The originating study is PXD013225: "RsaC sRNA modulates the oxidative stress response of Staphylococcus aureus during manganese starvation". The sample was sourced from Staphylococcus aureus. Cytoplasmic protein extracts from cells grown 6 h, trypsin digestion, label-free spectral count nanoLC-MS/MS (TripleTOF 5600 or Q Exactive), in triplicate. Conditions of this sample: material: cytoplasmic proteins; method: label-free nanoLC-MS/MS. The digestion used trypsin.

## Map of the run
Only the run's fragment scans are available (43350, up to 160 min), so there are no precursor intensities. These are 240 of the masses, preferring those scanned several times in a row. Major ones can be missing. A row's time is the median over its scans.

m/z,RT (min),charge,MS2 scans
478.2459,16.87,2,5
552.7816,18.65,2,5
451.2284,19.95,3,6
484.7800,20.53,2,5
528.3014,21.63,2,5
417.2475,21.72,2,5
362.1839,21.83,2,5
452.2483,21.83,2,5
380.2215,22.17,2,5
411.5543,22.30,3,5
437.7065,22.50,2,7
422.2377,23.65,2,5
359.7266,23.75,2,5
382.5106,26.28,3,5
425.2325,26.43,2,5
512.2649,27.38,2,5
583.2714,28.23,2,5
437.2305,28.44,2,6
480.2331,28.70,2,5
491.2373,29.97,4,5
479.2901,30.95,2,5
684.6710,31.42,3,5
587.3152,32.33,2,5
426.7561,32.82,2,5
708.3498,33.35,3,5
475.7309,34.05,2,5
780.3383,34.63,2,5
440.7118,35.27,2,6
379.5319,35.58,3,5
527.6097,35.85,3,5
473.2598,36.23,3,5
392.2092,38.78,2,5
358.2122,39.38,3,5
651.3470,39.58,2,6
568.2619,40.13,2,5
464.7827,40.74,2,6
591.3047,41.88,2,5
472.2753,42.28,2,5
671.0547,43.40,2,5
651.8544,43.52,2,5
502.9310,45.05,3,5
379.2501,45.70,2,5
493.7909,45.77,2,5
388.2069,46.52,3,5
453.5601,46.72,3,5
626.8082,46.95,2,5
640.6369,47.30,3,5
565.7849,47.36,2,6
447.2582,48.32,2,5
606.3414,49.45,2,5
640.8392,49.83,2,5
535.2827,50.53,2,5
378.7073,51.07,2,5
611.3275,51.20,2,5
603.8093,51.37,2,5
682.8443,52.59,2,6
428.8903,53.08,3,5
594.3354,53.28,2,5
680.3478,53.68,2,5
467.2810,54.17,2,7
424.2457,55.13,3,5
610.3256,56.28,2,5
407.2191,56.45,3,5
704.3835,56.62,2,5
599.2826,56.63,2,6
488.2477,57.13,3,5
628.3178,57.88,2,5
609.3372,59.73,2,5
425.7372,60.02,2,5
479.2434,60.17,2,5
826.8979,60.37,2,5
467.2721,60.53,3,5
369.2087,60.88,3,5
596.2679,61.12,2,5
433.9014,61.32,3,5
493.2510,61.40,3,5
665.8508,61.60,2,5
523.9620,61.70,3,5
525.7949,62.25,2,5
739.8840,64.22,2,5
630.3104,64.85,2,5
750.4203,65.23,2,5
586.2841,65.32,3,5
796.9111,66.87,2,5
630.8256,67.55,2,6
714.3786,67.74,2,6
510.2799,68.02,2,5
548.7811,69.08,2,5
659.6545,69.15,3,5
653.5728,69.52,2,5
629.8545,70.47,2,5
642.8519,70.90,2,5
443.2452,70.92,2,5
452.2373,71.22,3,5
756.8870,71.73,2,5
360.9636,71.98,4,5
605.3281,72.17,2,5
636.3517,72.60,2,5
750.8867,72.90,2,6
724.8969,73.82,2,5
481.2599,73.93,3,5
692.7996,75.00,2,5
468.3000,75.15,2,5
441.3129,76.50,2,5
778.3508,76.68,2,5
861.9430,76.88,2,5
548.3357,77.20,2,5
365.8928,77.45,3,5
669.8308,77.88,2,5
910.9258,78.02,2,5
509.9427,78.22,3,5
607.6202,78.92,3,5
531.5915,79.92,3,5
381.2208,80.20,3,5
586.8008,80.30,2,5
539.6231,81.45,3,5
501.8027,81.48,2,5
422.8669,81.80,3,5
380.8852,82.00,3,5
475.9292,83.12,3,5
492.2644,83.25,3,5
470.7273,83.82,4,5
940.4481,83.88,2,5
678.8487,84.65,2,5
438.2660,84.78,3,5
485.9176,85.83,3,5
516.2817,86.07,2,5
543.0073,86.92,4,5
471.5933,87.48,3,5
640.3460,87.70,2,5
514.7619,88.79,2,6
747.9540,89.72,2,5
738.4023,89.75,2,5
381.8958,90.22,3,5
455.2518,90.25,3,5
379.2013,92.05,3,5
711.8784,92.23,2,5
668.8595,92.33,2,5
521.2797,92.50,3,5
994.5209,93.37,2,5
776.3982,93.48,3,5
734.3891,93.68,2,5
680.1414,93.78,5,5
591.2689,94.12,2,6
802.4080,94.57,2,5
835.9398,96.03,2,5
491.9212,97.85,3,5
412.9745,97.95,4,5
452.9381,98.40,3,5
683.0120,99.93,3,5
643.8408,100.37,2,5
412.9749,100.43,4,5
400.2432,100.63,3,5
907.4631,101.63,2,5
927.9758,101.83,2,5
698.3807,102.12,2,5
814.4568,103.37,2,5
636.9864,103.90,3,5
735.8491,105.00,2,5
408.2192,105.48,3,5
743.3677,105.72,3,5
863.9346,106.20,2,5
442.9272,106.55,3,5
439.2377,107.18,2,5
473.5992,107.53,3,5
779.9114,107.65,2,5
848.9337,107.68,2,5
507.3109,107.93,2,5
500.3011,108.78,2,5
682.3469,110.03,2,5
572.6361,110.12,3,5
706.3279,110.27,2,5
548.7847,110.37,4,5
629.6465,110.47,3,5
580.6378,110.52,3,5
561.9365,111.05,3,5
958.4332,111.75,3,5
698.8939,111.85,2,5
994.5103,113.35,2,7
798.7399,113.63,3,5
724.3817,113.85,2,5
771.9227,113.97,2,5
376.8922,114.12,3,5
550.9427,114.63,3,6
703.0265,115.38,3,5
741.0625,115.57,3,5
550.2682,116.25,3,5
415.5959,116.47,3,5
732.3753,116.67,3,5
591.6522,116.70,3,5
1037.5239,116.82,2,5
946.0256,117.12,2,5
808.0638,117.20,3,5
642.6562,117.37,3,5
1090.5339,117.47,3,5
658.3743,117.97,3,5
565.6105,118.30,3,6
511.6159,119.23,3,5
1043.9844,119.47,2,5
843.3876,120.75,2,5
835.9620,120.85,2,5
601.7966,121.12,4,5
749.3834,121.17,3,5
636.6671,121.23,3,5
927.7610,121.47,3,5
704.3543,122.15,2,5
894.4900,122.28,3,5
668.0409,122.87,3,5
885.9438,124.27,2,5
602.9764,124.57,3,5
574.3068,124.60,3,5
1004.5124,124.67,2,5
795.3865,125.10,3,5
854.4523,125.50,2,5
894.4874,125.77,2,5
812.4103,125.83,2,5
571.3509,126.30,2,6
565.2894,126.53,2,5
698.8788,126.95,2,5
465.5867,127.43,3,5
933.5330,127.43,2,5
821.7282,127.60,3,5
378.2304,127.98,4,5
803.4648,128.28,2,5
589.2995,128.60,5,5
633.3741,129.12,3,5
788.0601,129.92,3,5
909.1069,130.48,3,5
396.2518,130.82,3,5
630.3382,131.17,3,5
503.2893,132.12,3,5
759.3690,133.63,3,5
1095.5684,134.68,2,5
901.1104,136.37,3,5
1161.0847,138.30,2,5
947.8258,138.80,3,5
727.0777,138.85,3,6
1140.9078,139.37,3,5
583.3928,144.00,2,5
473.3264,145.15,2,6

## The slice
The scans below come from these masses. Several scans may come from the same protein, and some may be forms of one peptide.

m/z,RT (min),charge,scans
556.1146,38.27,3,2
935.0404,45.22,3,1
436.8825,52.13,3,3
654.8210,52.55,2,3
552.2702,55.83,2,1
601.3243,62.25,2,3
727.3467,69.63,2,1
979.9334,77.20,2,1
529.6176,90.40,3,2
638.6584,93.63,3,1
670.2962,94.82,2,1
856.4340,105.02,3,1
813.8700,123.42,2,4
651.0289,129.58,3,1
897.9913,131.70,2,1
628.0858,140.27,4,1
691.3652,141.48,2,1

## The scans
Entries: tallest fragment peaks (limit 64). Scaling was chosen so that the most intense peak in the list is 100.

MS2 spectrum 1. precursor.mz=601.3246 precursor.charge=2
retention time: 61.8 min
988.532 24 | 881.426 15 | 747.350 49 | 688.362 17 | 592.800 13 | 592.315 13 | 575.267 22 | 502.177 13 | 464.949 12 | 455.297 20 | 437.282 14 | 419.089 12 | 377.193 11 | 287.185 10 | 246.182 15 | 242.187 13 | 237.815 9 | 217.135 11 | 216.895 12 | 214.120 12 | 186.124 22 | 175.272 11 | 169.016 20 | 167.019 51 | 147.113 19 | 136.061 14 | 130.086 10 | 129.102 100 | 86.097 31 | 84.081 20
Fragment assignments:
84.081,immonium K-NH3
86.097,immonium L/I
129.102,y1-H2O
130.086,y1-NH3
147.113,y1
186.124,a2
214.120,b2
246.182,y2
437.282,b4-H2O
455.297,b4
502.177,internal PSDSD
592.315,prec-H2O++
747.350,y7
988.532,y9
Rank 1: NVKLPSDSDVK (prob. 90%)
Protein: DUF4889 domain-containing protein (ACR79_08260, W8U8D2)

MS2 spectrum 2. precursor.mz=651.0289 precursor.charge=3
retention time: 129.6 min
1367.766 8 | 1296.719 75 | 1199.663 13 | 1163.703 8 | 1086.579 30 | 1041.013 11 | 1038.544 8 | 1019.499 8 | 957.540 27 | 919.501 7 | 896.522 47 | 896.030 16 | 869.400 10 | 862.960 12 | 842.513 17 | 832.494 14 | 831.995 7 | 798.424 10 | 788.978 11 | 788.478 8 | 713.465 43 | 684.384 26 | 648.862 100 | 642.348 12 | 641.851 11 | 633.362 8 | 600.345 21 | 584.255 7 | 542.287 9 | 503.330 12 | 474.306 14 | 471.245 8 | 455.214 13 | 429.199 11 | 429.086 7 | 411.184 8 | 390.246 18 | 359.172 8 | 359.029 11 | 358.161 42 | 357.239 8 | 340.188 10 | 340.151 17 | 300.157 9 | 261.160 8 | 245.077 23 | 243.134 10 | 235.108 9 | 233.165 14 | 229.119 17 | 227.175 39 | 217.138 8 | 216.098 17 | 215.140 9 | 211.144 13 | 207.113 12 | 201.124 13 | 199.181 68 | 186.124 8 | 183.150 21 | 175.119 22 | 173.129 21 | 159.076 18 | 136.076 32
Fragment assignments:
173.129,internal IS-CO
175.119,y1
183.150,internal PL-CO
199.181,a2
201.124,internal IS
211.144,internal PL
215.140,internal LE-CO
227.175,b2
229.119,internal DL
243.134,internal LE
245.077,internal ED
300.157,internal DLA
340.151,internal LED-H2O
340.188,internal PLE
357.239,y6++
358.161,internal LED
390.246,y3
429.199,internal EDLA
455.214,internal PLED
471.245,b4
503.330,y4
584.255,internal PLEDE
600.345,y10++
648.862,y11++
684.384,y12++
713.465,y6
842.513,y7
862.960,y15++
919.501,y16++
957.540,y8
1086.579,y9
1199.663,y10
1296.719,y11
1367.766,y12
Rank 1: ILEDLAPLEDEPIISKR (prob. 99%)
Protein: N-carbamoylsarcosine amidase (NCTC7972_01985, A0A8G2I312)

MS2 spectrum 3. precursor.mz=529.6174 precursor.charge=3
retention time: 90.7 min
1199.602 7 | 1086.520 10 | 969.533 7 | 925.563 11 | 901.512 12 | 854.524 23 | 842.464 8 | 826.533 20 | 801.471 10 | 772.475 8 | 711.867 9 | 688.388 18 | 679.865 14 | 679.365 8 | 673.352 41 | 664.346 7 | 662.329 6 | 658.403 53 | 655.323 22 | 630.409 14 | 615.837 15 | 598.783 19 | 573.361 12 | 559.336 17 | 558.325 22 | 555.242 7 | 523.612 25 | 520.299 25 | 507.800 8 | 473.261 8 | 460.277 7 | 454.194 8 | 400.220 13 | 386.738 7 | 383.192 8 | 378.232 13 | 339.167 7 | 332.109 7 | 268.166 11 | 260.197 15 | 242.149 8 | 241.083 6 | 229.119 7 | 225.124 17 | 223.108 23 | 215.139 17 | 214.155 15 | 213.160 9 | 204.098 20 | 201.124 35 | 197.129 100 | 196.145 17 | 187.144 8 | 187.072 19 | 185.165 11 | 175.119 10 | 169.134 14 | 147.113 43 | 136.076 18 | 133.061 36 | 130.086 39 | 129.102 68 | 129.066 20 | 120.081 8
Fragment assignments:
129.102,y1-H2O
130.086,y1-NH3
147.113,y1
187.144,y3++
214.155,a2
225.124,b2-NH3
242.149,b2
260.197,y2
332.109,internal DDT
339.167,b3-H2O
386.738,y6++
454.194,b4-H2O
507.800,y8++
523.612,prec-H2O+++
555.242,b5-H2O
558.325,y9++
598.783,b10-H2O++
615.837,y10++
655.323,b11-H2O++
664.346,y11-H2O++
673.352,y11++
711.867,b12-H2O++
772.475,y6
901.512,y7
Rank 1: QIDDTLENRELIK (prob. 99%)
Protein: RNA-binding protein (SALFYP88_02164, A0A6J9USS2)

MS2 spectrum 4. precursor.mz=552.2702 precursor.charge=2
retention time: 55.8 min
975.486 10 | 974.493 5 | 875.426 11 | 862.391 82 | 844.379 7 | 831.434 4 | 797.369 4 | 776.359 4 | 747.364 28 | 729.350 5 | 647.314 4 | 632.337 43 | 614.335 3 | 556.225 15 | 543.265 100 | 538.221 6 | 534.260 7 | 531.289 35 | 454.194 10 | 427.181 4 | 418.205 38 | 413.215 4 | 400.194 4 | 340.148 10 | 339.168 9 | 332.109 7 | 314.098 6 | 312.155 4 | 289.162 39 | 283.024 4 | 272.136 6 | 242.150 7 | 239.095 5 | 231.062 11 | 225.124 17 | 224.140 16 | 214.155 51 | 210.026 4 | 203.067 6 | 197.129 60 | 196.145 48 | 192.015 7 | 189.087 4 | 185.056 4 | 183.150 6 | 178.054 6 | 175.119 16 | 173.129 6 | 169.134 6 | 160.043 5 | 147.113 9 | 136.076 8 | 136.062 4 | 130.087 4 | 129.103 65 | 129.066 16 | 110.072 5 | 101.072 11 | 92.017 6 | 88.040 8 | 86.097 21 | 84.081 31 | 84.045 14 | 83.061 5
Compared with scan 3, the neutral mass is about 483.30 Da lighter. Recurring here: that scan's b2. Shifted by that mass: scan 3's y6 to 289.162 (y2 here), y7 to 418.205 (y3 here).
Fragment assignments:
84.045,immonium E-H2O
86.097,immonium L/I
88.040,immonium D
101.072,a1
175.119,y1
203.067,internal DD-CO
214.155,a2
224.140,b2-H2O
225.124,b2-NH3
231.062,internal DD
242.150,b2
272.136,y2-NH3
289.162,y2
314.098,internal DDT-H2O
332.109,internal DDT
339.168,b3-H2O
340.148,b3-NH3
400.194,y3-H2O
418.205,y3
454.194,b4-H2O
531.289,y4
543.265,prec-H2O++
556.225,b5-NH3
632.337,y5
729.350,y6-H2O
747.364,y6
797.369,b7-H2O
844.379,y7-H2O
862.391,y7
Rank 1: QIDDTLENR (prob. 99%)
Protein: RNA-binding protein (SALFYP88_02164, A0A6J9USS2)

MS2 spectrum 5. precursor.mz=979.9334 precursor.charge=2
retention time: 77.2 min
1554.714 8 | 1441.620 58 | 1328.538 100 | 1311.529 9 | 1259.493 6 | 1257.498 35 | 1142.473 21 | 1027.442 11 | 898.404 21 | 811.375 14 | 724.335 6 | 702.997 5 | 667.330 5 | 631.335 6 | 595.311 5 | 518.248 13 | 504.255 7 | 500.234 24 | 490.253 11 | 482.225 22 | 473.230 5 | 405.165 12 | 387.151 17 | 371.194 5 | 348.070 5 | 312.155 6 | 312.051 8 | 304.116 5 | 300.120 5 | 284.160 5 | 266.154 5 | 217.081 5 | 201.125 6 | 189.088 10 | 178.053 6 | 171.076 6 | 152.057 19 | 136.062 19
Fragment assignments:
171.076,b2-H2O
189.088,b2
201.125,internal SL
217.081,internal SE
300.120,b3-H2O
304.116,internal SES
387.151,b4-H2O
405.165,b4
490.253,a5
500.234,b5-H2O
504.255,y4
518.248,b5
631.335,b6
724.335,y6
811.375,y7
898.404,y8
1027.442,y9
1142.473,y10
1257.498,y11
1311.529,y12-NH3
1328.538,y12
1441.620,y13
1554.714,y14
Rank 1: TSESLIADDESSGYNNTR (prob. 99%)
Protein: DNA mismatch repair protein MutL (mutL_1, A0A8S1IA84)

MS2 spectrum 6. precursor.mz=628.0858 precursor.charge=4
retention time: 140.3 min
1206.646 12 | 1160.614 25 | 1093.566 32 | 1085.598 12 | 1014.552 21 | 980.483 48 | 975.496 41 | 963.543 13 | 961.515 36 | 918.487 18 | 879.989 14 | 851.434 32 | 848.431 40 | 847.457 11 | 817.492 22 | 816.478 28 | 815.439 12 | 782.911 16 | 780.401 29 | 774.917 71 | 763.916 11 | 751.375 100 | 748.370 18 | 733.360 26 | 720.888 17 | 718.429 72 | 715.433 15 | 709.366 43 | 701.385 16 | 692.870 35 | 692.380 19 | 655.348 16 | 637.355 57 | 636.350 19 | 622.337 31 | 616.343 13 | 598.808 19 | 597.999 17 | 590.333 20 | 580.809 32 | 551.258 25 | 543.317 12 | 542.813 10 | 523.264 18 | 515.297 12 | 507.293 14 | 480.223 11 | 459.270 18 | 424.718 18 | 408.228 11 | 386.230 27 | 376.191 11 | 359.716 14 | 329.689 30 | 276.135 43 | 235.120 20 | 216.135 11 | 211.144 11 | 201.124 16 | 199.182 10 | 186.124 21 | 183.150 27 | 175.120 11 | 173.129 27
Fragment assignments:
173.129,a2
183.150,internal PI-CO
186.124,internal GK
201.124,b2
211.144,internal PI
276.135,internal FQ
376.191,b7++
424.718,b8++
480.223,internal HNID
523.264,b5
580.809,y11++
636.350,b6
637.355,y12++
692.380,y13-H2O++
692.870,y13-NH3++
701.385,y13++
733.360,b7-H2O
748.370,y6
751.375,b7
774.917,y14++
848.431,b8
879.989,y16++
961.515,b9
975.496,y9
1160.614,y11
Rank 1: SLAHNIDPIFQIGKGGINENMIK (prob. 99%)
Protein: RNA-binding protein (SALFYP88_02164, A0A6J9USS2)

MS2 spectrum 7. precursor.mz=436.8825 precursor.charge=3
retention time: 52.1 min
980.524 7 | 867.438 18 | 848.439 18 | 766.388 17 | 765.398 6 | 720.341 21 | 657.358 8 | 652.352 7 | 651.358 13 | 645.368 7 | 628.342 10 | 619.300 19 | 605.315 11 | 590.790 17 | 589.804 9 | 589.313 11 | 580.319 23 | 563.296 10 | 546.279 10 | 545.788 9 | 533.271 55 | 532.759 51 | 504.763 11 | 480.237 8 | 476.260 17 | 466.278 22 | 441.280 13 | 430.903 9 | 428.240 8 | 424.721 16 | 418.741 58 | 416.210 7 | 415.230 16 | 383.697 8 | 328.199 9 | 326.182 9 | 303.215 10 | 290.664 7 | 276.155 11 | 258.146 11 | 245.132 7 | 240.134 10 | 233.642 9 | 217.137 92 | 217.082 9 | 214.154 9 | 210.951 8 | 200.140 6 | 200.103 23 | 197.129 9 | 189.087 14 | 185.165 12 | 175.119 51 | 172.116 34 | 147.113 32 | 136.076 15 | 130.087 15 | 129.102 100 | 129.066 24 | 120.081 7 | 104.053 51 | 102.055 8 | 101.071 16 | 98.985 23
Fragment assignments:
102.055,immonium E
104.053,immonium M
129.102,y1-H2O
130.087,y1-NH3
147.113,y1
217.137,a2
245.132,b2
258.146,y2-H2O
276.155,y2
416.210,y7-NH3++
424.721,y7++
480.237,y8-H2O++
532.759,y9++
605.315,y5
720.341,y6
848.439,y7
Rank 1: MISEKDESIEK (prob. 99%)
Protein: DUF4889 domain-containing protein (ACR79_08260, W8U8D2)

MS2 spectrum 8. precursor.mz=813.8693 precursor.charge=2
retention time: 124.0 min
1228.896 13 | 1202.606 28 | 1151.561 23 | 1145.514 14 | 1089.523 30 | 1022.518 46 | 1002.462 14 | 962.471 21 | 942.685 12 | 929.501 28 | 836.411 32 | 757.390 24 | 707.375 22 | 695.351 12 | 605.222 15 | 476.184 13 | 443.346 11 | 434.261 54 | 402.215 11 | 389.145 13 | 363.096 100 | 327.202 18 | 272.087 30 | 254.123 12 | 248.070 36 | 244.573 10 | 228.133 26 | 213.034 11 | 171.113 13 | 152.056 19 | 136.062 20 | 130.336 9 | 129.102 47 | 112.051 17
Fragment assignments:
248.070,b2
363.096,b3
402.215,internal SWK
434.261,y4
476.184,b4
605.222,b5
707.375,y6
836.411,y7
1022.518,y9
1151.561,y10
Rank 1: SC(cam)DIESVESWKSSL (prob. 99%)
Protein: N-carbamoylsarcosine amidase (NCTC7972_01985, A0A8G2I312)
Looks chimeric with: GVAVVIC(cam)PNDLLTEK [z=2] - b3 228.133, b4 327.202, y8 929.501, y9 1089.523, y10 1202.606

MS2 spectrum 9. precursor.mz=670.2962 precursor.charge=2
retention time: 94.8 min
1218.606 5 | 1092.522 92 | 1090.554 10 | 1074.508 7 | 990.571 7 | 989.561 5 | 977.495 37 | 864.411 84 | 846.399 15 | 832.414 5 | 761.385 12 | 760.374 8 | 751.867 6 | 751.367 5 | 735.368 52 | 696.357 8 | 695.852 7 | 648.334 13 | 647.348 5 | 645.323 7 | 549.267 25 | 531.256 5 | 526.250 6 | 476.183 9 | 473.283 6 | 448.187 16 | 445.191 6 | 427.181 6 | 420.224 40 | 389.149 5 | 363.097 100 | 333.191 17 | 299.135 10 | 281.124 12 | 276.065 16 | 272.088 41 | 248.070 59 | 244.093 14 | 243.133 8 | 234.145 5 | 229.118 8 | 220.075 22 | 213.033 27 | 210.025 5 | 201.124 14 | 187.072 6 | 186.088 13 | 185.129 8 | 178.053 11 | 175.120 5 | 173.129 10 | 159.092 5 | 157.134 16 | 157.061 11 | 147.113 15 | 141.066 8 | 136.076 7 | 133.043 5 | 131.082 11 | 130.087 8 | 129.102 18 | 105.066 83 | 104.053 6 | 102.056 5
Against scan 8, the neutral mass is about 287.15 Da lighter. Shared peaks include scan 8's b2, b3 and b4. Shifted by that mass: scan 8's y4 to 147.113 (y1 here), y6 to 420.224 (y3 here), y7 to 549.267 (y4 here), y9 to 735.368 (y6 here), y10 to 864.411 (y7 here).
Fragment assignments:
102.056,immonium E
129.102,y1-H2O
130.087,y1-NH3
133.043,immonium C(cam)
147.113,y1
159.092,immonium W
201.124,internal DI-CO
220.075,a2
229.118,internal DI
243.133,internal IE
248.070,b2
276.065,internal C(cam)D
333.191,y2
363.097,b3
389.149,internal C(cam)DI
420.224,y3
445.191,internal DIES
448.187,a4
476.183,b4
531.256,y4-H2O
549.267,y4
648.334,y5
735.368,y6
846.399,y7-H2O
864.411,y7
977.495,y8
1074.508,y9-H2O
1092.522,y9
Rank 1: SC(cam)DIESVESWK (prob. 99%)
Protein: N-carbamoylsarcosine amidase (NCTC7972_01985, A0A8G2I312)

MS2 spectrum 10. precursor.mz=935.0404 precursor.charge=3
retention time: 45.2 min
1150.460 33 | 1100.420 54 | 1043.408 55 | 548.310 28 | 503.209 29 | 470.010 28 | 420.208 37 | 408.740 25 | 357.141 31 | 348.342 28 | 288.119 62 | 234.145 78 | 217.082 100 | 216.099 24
Fragment assignments:
216.099,internal SQ
217.082,b2
234.145,y2
288.119,b3
357.141,b4-H2O
420.208,y4
503.209,b5
548.310,y5
1100.420,y20++
Rank 1: TDASQVDGQDDTSEDDDNESEKADSK via the M+2 peak (prob. 90%)
Protein: VWFA domain-containing protein (TMSFP482_13350, A0A5S9I4E8)

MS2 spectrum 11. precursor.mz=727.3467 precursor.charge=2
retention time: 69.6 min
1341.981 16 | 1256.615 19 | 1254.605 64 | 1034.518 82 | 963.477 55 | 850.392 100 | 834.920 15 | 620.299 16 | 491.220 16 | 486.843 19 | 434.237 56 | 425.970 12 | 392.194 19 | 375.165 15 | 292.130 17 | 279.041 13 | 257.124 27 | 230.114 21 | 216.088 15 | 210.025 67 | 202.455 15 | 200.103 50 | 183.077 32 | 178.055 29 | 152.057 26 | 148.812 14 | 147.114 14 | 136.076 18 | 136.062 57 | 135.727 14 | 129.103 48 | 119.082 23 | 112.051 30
Fragment assignments:
136.076,immonium Y
183.077,b2-NH3
200.103,b2
257.124,b3
292.130,internal GYA
434.237,y4
491.220,b5
620.299,y6
850.392,y8
963.477,y9
1034.518,y10
1254.605,y12
Rank 1: AQGYAITEADASTR (prob. 99%)
Protein: N-carbamoylsarcosine amidase (NCTC7972_01985, A0A8G2I312)

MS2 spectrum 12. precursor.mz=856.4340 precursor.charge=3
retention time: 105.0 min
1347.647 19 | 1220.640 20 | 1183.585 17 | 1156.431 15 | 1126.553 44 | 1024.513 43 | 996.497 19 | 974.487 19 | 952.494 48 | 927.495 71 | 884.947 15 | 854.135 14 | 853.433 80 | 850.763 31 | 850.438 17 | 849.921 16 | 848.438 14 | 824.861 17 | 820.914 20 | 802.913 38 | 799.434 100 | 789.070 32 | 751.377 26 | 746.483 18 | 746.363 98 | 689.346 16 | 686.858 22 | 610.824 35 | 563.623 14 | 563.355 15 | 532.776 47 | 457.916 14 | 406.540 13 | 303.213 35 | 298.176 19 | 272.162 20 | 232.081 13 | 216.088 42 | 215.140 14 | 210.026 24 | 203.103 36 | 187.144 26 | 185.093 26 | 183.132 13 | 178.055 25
Fragment assignments: none made
Rank 1: unknown

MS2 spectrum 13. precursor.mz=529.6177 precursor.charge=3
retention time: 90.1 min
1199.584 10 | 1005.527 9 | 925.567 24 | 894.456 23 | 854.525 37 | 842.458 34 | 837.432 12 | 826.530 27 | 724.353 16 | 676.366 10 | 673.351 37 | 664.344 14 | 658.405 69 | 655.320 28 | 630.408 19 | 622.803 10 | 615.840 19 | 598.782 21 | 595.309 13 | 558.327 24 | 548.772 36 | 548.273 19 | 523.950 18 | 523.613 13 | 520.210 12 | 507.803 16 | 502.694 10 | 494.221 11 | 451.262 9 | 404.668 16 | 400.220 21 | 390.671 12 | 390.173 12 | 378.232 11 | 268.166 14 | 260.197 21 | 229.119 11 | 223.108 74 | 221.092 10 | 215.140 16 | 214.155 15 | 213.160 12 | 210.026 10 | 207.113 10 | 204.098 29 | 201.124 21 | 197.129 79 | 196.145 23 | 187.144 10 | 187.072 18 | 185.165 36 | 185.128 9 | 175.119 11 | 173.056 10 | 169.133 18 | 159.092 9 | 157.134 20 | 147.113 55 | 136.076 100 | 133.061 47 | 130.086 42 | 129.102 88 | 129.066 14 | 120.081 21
The same precursor as scan 3. Recurring here: scan 3's y1, y2, y3++, y8++, y9++, y10++ and y11++.
Fragment assignments:
129.102,y1-H2O
130.086,y1-NH3
147.113,y1
187.144,y3++
214.155,a2
260.197,y2
451.262,y7++
507.803,y8++
523.613,prec-H2O+++
523.950,prec-NH3+++
558.327,y9++
598.782,b10-H2O++
615.840,y10++
655.320,b11-H2O++
664.344,y11-H2O++
673.351,y11++
Rank 1: QIDDTLENRELIK (prob. 99%)
Protein: RNA-binding protein (SALFYP88_02164, A0A6J9USS2)

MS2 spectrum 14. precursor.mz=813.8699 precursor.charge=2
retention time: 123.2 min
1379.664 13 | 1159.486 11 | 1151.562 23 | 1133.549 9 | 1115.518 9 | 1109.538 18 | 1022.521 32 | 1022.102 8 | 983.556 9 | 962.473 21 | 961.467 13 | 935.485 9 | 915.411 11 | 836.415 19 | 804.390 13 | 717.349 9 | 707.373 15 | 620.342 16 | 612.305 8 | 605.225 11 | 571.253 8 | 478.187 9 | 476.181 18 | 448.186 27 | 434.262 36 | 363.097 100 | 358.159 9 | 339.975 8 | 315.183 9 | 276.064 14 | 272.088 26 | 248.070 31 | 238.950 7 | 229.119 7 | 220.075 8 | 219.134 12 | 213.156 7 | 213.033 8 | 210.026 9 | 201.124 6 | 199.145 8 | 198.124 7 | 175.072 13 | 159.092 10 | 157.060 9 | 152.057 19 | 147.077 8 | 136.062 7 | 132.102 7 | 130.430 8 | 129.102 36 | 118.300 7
The same precursor as scan 8. Recurring here: scan 8's b3, b4, b5, y4, y6, y7, y9 and y10.
Fragment assignments:
132.102,y1
147.077,internal SS-CO
157.060,internal SS-H2O
159.092,immonium W
175.072,internal SS
201.124,y2-H2O
219.134,y2
220.075,a2
229.119,internal DI
248.070,b2
276.064,internal C(cam)D
315.183,internal WK
358.159,internal DIE
363.097,b3
434.262,y4
448.186,a4
476.181,b4
605.225,b5
620.342,y5
707.373,y6
836.415,y7
935.485,y8
1022.521,y9
1133.549,y10-H2O
1151.562,y10
1379.664,y12
Rank 1: SC(cam)DIESVESWKSSL (prob. 99%)
Protein: N-carbamoylsarcosine amidase (NCTC7972_01985, A0A8G2I312)

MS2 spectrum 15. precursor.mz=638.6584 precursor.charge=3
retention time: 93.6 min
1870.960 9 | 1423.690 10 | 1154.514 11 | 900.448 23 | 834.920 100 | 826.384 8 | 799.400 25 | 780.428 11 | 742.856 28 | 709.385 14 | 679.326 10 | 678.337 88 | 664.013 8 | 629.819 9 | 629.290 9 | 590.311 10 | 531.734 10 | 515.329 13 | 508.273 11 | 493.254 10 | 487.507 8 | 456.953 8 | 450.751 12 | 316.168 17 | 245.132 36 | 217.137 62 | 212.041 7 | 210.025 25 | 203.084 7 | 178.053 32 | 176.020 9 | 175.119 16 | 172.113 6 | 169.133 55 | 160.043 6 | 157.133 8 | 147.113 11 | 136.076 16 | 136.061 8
Fragment assignments:
175.119,y1
203.084,internal MA
217.137,a2
245.132,b2
316.168,b3
450.751,y8++
508.273,y9++
515.329,y5
629.819,y11++
678.337,y12++
742.856,y13++
799.400,y14++
834.920,y15++
900.448,y16++
Rank 1: IMALEPQDDNRDGVAIR via the M+1 peak (prob. 99%)
Protein: VWFA domain-containing protein (TMSFP482_13350, A0A5S9I4E8)

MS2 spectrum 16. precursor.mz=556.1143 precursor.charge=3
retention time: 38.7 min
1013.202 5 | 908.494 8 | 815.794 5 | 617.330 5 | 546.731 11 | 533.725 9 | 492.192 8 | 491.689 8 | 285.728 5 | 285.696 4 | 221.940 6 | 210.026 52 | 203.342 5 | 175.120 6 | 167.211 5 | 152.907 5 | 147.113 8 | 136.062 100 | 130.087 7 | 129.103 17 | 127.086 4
Fragment assignments: none made
Rank 1: no peptide assigned

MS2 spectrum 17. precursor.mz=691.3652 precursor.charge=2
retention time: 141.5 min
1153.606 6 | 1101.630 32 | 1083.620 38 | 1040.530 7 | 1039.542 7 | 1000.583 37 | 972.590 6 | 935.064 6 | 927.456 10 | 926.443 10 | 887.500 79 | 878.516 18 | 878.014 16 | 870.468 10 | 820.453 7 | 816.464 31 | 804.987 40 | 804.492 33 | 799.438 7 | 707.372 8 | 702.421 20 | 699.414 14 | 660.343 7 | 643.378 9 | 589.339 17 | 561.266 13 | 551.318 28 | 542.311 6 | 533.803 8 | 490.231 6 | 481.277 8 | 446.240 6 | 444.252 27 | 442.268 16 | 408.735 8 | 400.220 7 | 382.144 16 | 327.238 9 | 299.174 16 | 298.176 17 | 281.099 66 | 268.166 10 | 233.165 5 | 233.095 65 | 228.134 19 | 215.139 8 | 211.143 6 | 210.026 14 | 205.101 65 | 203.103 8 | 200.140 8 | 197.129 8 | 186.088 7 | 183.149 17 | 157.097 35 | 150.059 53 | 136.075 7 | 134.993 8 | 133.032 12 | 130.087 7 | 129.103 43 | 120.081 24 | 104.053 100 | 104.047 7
Fragment assignments:
104.053,immonium M
120.081,immonium F
150.059,y1
186.088,internal NA
197.129,internal IT-H2O
200.140,internal LN-CO
205.101,internal TM-CO
211.143,b2-NH3
215.139,internal IT
228.134,internal LN
233.095,internal TM
281.099,y2
299.174,internal LNA
327.238,b3
382.144,y3
400.220,b7-NH3++
408.735,b7++
442.268,b4
444.252,b8++
446.240,internal FLNA
490.231,internal DFLN
542.311,b10-H2O++
551.318,b10++
589.339,b5
702.421,b6
799.438,b7-NH3
816.464,b7
870.468,b8-NH3
887.500,b8
972.590,a9
1000.583,b9
1083.620,b10-H2O
1101.630,b10
Rank 1: KVVDFLNAITMM (prob. 99%)
Protein: Alpha/beta hydrolase (ACR79_09370, A0A0D6GEC2)

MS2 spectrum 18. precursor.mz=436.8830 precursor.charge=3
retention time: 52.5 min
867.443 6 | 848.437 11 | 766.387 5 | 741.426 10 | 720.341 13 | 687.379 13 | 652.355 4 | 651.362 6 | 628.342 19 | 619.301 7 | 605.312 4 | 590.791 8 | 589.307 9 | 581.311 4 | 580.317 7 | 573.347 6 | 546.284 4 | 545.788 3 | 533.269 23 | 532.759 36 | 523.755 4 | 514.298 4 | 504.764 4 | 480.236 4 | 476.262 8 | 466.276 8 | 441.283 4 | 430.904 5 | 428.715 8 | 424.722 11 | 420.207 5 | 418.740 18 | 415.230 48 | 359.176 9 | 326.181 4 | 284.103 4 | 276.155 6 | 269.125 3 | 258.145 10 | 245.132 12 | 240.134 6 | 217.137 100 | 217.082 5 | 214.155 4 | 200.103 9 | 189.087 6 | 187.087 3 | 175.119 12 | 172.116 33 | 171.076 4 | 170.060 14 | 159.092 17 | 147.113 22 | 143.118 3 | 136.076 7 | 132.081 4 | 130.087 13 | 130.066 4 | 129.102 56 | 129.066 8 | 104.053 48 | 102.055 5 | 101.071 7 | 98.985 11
Same precursor as scan 7 and at about the same time. Shared peaks include scan 7's b2, y1, y2, y5, y6, y7, y7++ and y9++.
Fragment assignments:
102.055,immonium E
104.053,immonium M
129.102,y1-H2O
130.087,y1-NH3
147.113,y1
217.137,a2
245.132,b2
258.145,y2-H2O
276.155,y2
424.722,y7++
480.236,y8-H2O++
523.755,y9-H2O++
532.759,y9++
589.307,b5
605.312,y5
720.341,y6
848.437,y7
Rank 1: MISEKDESIEK (prob. 99%)
Protein: DUF4889 domain-containing protein (ACR79_08260, W8U8D2)

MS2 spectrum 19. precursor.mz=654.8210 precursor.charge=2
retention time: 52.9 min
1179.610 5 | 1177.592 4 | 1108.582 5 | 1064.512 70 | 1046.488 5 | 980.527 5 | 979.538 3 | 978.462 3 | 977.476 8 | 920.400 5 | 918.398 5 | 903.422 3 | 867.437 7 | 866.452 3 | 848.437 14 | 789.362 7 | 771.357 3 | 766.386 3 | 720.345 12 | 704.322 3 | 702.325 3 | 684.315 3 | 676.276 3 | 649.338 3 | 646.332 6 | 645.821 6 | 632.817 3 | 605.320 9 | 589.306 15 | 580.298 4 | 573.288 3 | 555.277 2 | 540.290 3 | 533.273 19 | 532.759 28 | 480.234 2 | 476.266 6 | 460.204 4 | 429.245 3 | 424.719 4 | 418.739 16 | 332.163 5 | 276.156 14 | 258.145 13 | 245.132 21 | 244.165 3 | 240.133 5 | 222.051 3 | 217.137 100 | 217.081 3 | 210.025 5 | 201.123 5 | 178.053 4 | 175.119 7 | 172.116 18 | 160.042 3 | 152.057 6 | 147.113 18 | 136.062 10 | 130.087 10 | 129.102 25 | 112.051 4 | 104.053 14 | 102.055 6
The same neutral mass as scan 18, in a different charge state and at about the same time. Recurring here: that scan's b5, y1, y2, y5, y6, y7, y7++ and y9++.
Fragment assignments:
102.055,immonium E
104.053,immonium M
129.102,y1-H2O
130.087,y1-NH3
147.113,y1
201.123,internal IS
217.081,internal SE
217.137,a2
245.132,b2
258.145,y2-H2O
276.156,y2
332.163,b3
424.719,y7++
460.204,internal SEKD
476.266,y4
480.234,y8-H2O++
532.759,y9++
580.298,y10-H2O++
589.306,b5
605.320,y5
645.821,prec-H2O++
702.325,y6-H2O
704.322,b6
720.345,y6
848.437,y7
920.400,b8
977.476,y8
1046.488,y9-H2O
1064.512,y9
1177.592,y10
Rank 1: MISEKDESIEK (prob. 99%)
Protein: DUF4889 domain-containing protein (ACR79_08260, W8U8D2)

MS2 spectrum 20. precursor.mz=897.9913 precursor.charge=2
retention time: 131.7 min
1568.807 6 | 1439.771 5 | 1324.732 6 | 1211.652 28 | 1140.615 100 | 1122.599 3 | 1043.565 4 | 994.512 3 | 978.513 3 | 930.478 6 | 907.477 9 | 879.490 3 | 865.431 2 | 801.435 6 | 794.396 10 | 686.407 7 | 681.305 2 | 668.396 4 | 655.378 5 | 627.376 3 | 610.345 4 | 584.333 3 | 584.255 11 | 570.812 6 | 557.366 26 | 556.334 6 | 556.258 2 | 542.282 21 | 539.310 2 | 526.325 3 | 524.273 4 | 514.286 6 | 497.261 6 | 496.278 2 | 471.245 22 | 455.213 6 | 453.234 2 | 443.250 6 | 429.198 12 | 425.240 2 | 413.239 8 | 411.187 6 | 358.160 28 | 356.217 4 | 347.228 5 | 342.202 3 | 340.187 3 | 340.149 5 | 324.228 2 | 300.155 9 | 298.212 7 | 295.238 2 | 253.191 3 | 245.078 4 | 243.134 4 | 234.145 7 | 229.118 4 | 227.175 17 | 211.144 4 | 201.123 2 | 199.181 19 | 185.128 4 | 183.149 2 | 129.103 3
Compared with scan 2, this peptide measures about 156.10 Da lighter. The peaks in common include that scan's b2 and b4. Moved by the same mass: scan 2's y3 to 234.145 (y2 here), y4 to 347.228 (y3 here), y6 to 557.366 (y5 here), y7 to 686.407 (y6 here), y8 to 801.435 (y7 here).
Fragment assignments:
129.103,y1-H2O
183.149,internal PL-CO
185.128,internal LA
199.181,a2
201.123,internal IS
211.144,internal PL
227.175,b2
229.118,internal DL
234.145,y2
243.134,internal LE
245.078,internal ED
300.155,internal DLA
324.228,internal PII
340.149,internal LED-H2O
340.187,internal PLE
347.228,y3
356.217,b3
358.160,internal LED
429.198,internal EDLA
443.250,a4
453.234,b4-H2O
455.213,internal PLED
471.245,b4
556.334,a5
557.366,y5
570.812,y10++
584.255,internal PLEDE
584.333,b5
668.396,y6-H2O
681.305,internal PLEDEP
686.407,y6
801.435,y7
930.478,y8
1043.565,y9
1122.599,y10-H2O
1140.615,y10
1211.652,y11
1324.732,y12
1439.771,y13
1568.807,y14
Rank 1: ILEDLAPLEDEPIISK (prob. 99%)
Protein: N-carbamoylsarcosine amidase (NCTC7972_01985, A0A8G2I312)

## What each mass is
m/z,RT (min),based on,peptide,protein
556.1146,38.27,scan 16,no label,-
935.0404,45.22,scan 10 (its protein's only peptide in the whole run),TDASQVDGQDDTSEDDDNESEKADSK via the M+2 peak,VWFA domain-containing protein (A0A5S9I4E8) (rests on one peptide)
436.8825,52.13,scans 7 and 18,MISEKDESIEK,DUF4889 domain-containing protein (W8U8D2)
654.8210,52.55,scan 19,MISEKDESIEK,DUF4889 domain-containing protein (W8U8D2)
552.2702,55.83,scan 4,QIDDTLENR,RNA-binding protein (A0A6J9USS2)
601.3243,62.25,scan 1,NVKLPSDSDVK,DUF4889 domain-containing protein (W8U8D2)
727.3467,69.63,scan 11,AQGYAITEADASTR,N-carbamoylsarcosine amidase (A0A8G2I312)
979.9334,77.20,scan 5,TSESLIADDESSGYNNTR,DNA mismatch repair protein MutL (A0A8S1IA84)
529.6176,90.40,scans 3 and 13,QIDDTLENRELIK,RNA-binding protein (A0A6J9USS2)
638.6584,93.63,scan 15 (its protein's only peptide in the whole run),IMALEPQDDNRDGVAIR via the M+1 peak,VWFA domain-containing protein (A0A5S9I4E8) (rests on one peptide)
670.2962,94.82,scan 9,SC(cam)DIESVESWK,N-carbamoylsarcosine amidase (A0A8G2I312)
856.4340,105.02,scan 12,no label,-
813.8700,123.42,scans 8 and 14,SC(cam)DIESVESWKSSL,N-carbamoylsarcosine amidase (A0A8G2I312)
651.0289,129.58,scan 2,ILEDLAPLEDEPIISKR,N-carbamoylsarcosine amidase (A0A8G2I312)
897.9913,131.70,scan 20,ILEDLAPLEDEPIISK,N-carbamoylsarcosine amidase (A0A8G2I312)
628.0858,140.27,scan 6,SLAHNIDPIFQIGKGGINENMIK,RNA-binding protein (A0A6J9USS2)
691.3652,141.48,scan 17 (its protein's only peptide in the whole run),KVVDFLNAITMM,Alpha/beta hydrolase (A0A0D6GEC2) (rests on one peptide)

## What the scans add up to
- Scans 1, 7, 18 and 19: 2 peptides of DUF4889 domain-containing protein (ACR79_08260, W8U8D2). These scans cover residues 50-71 of its 118 residues.
- Scans 2, 8, 9, 11, 14 and 20: 5 peptides of N-carbamoylsarcosine amidase (NCTC7972_01985, A0A8G2I312). These scans cover residues 70-100 and 173-186 of its 186 residues.
- Scans 3, 4, 6 and 13: 3 peptides of RNA-binding protein (SALFYP88_02164, A0A6J9USS2). These scans cover residues 12-47 of its 96 residues.
- Scans 10 and 15: 2 peptides of VWFA domain-containing protein (TMSFP482_13350, A0A5S9I4E8). These scans cover residues 249-274 and 510-526 of its 628 residues.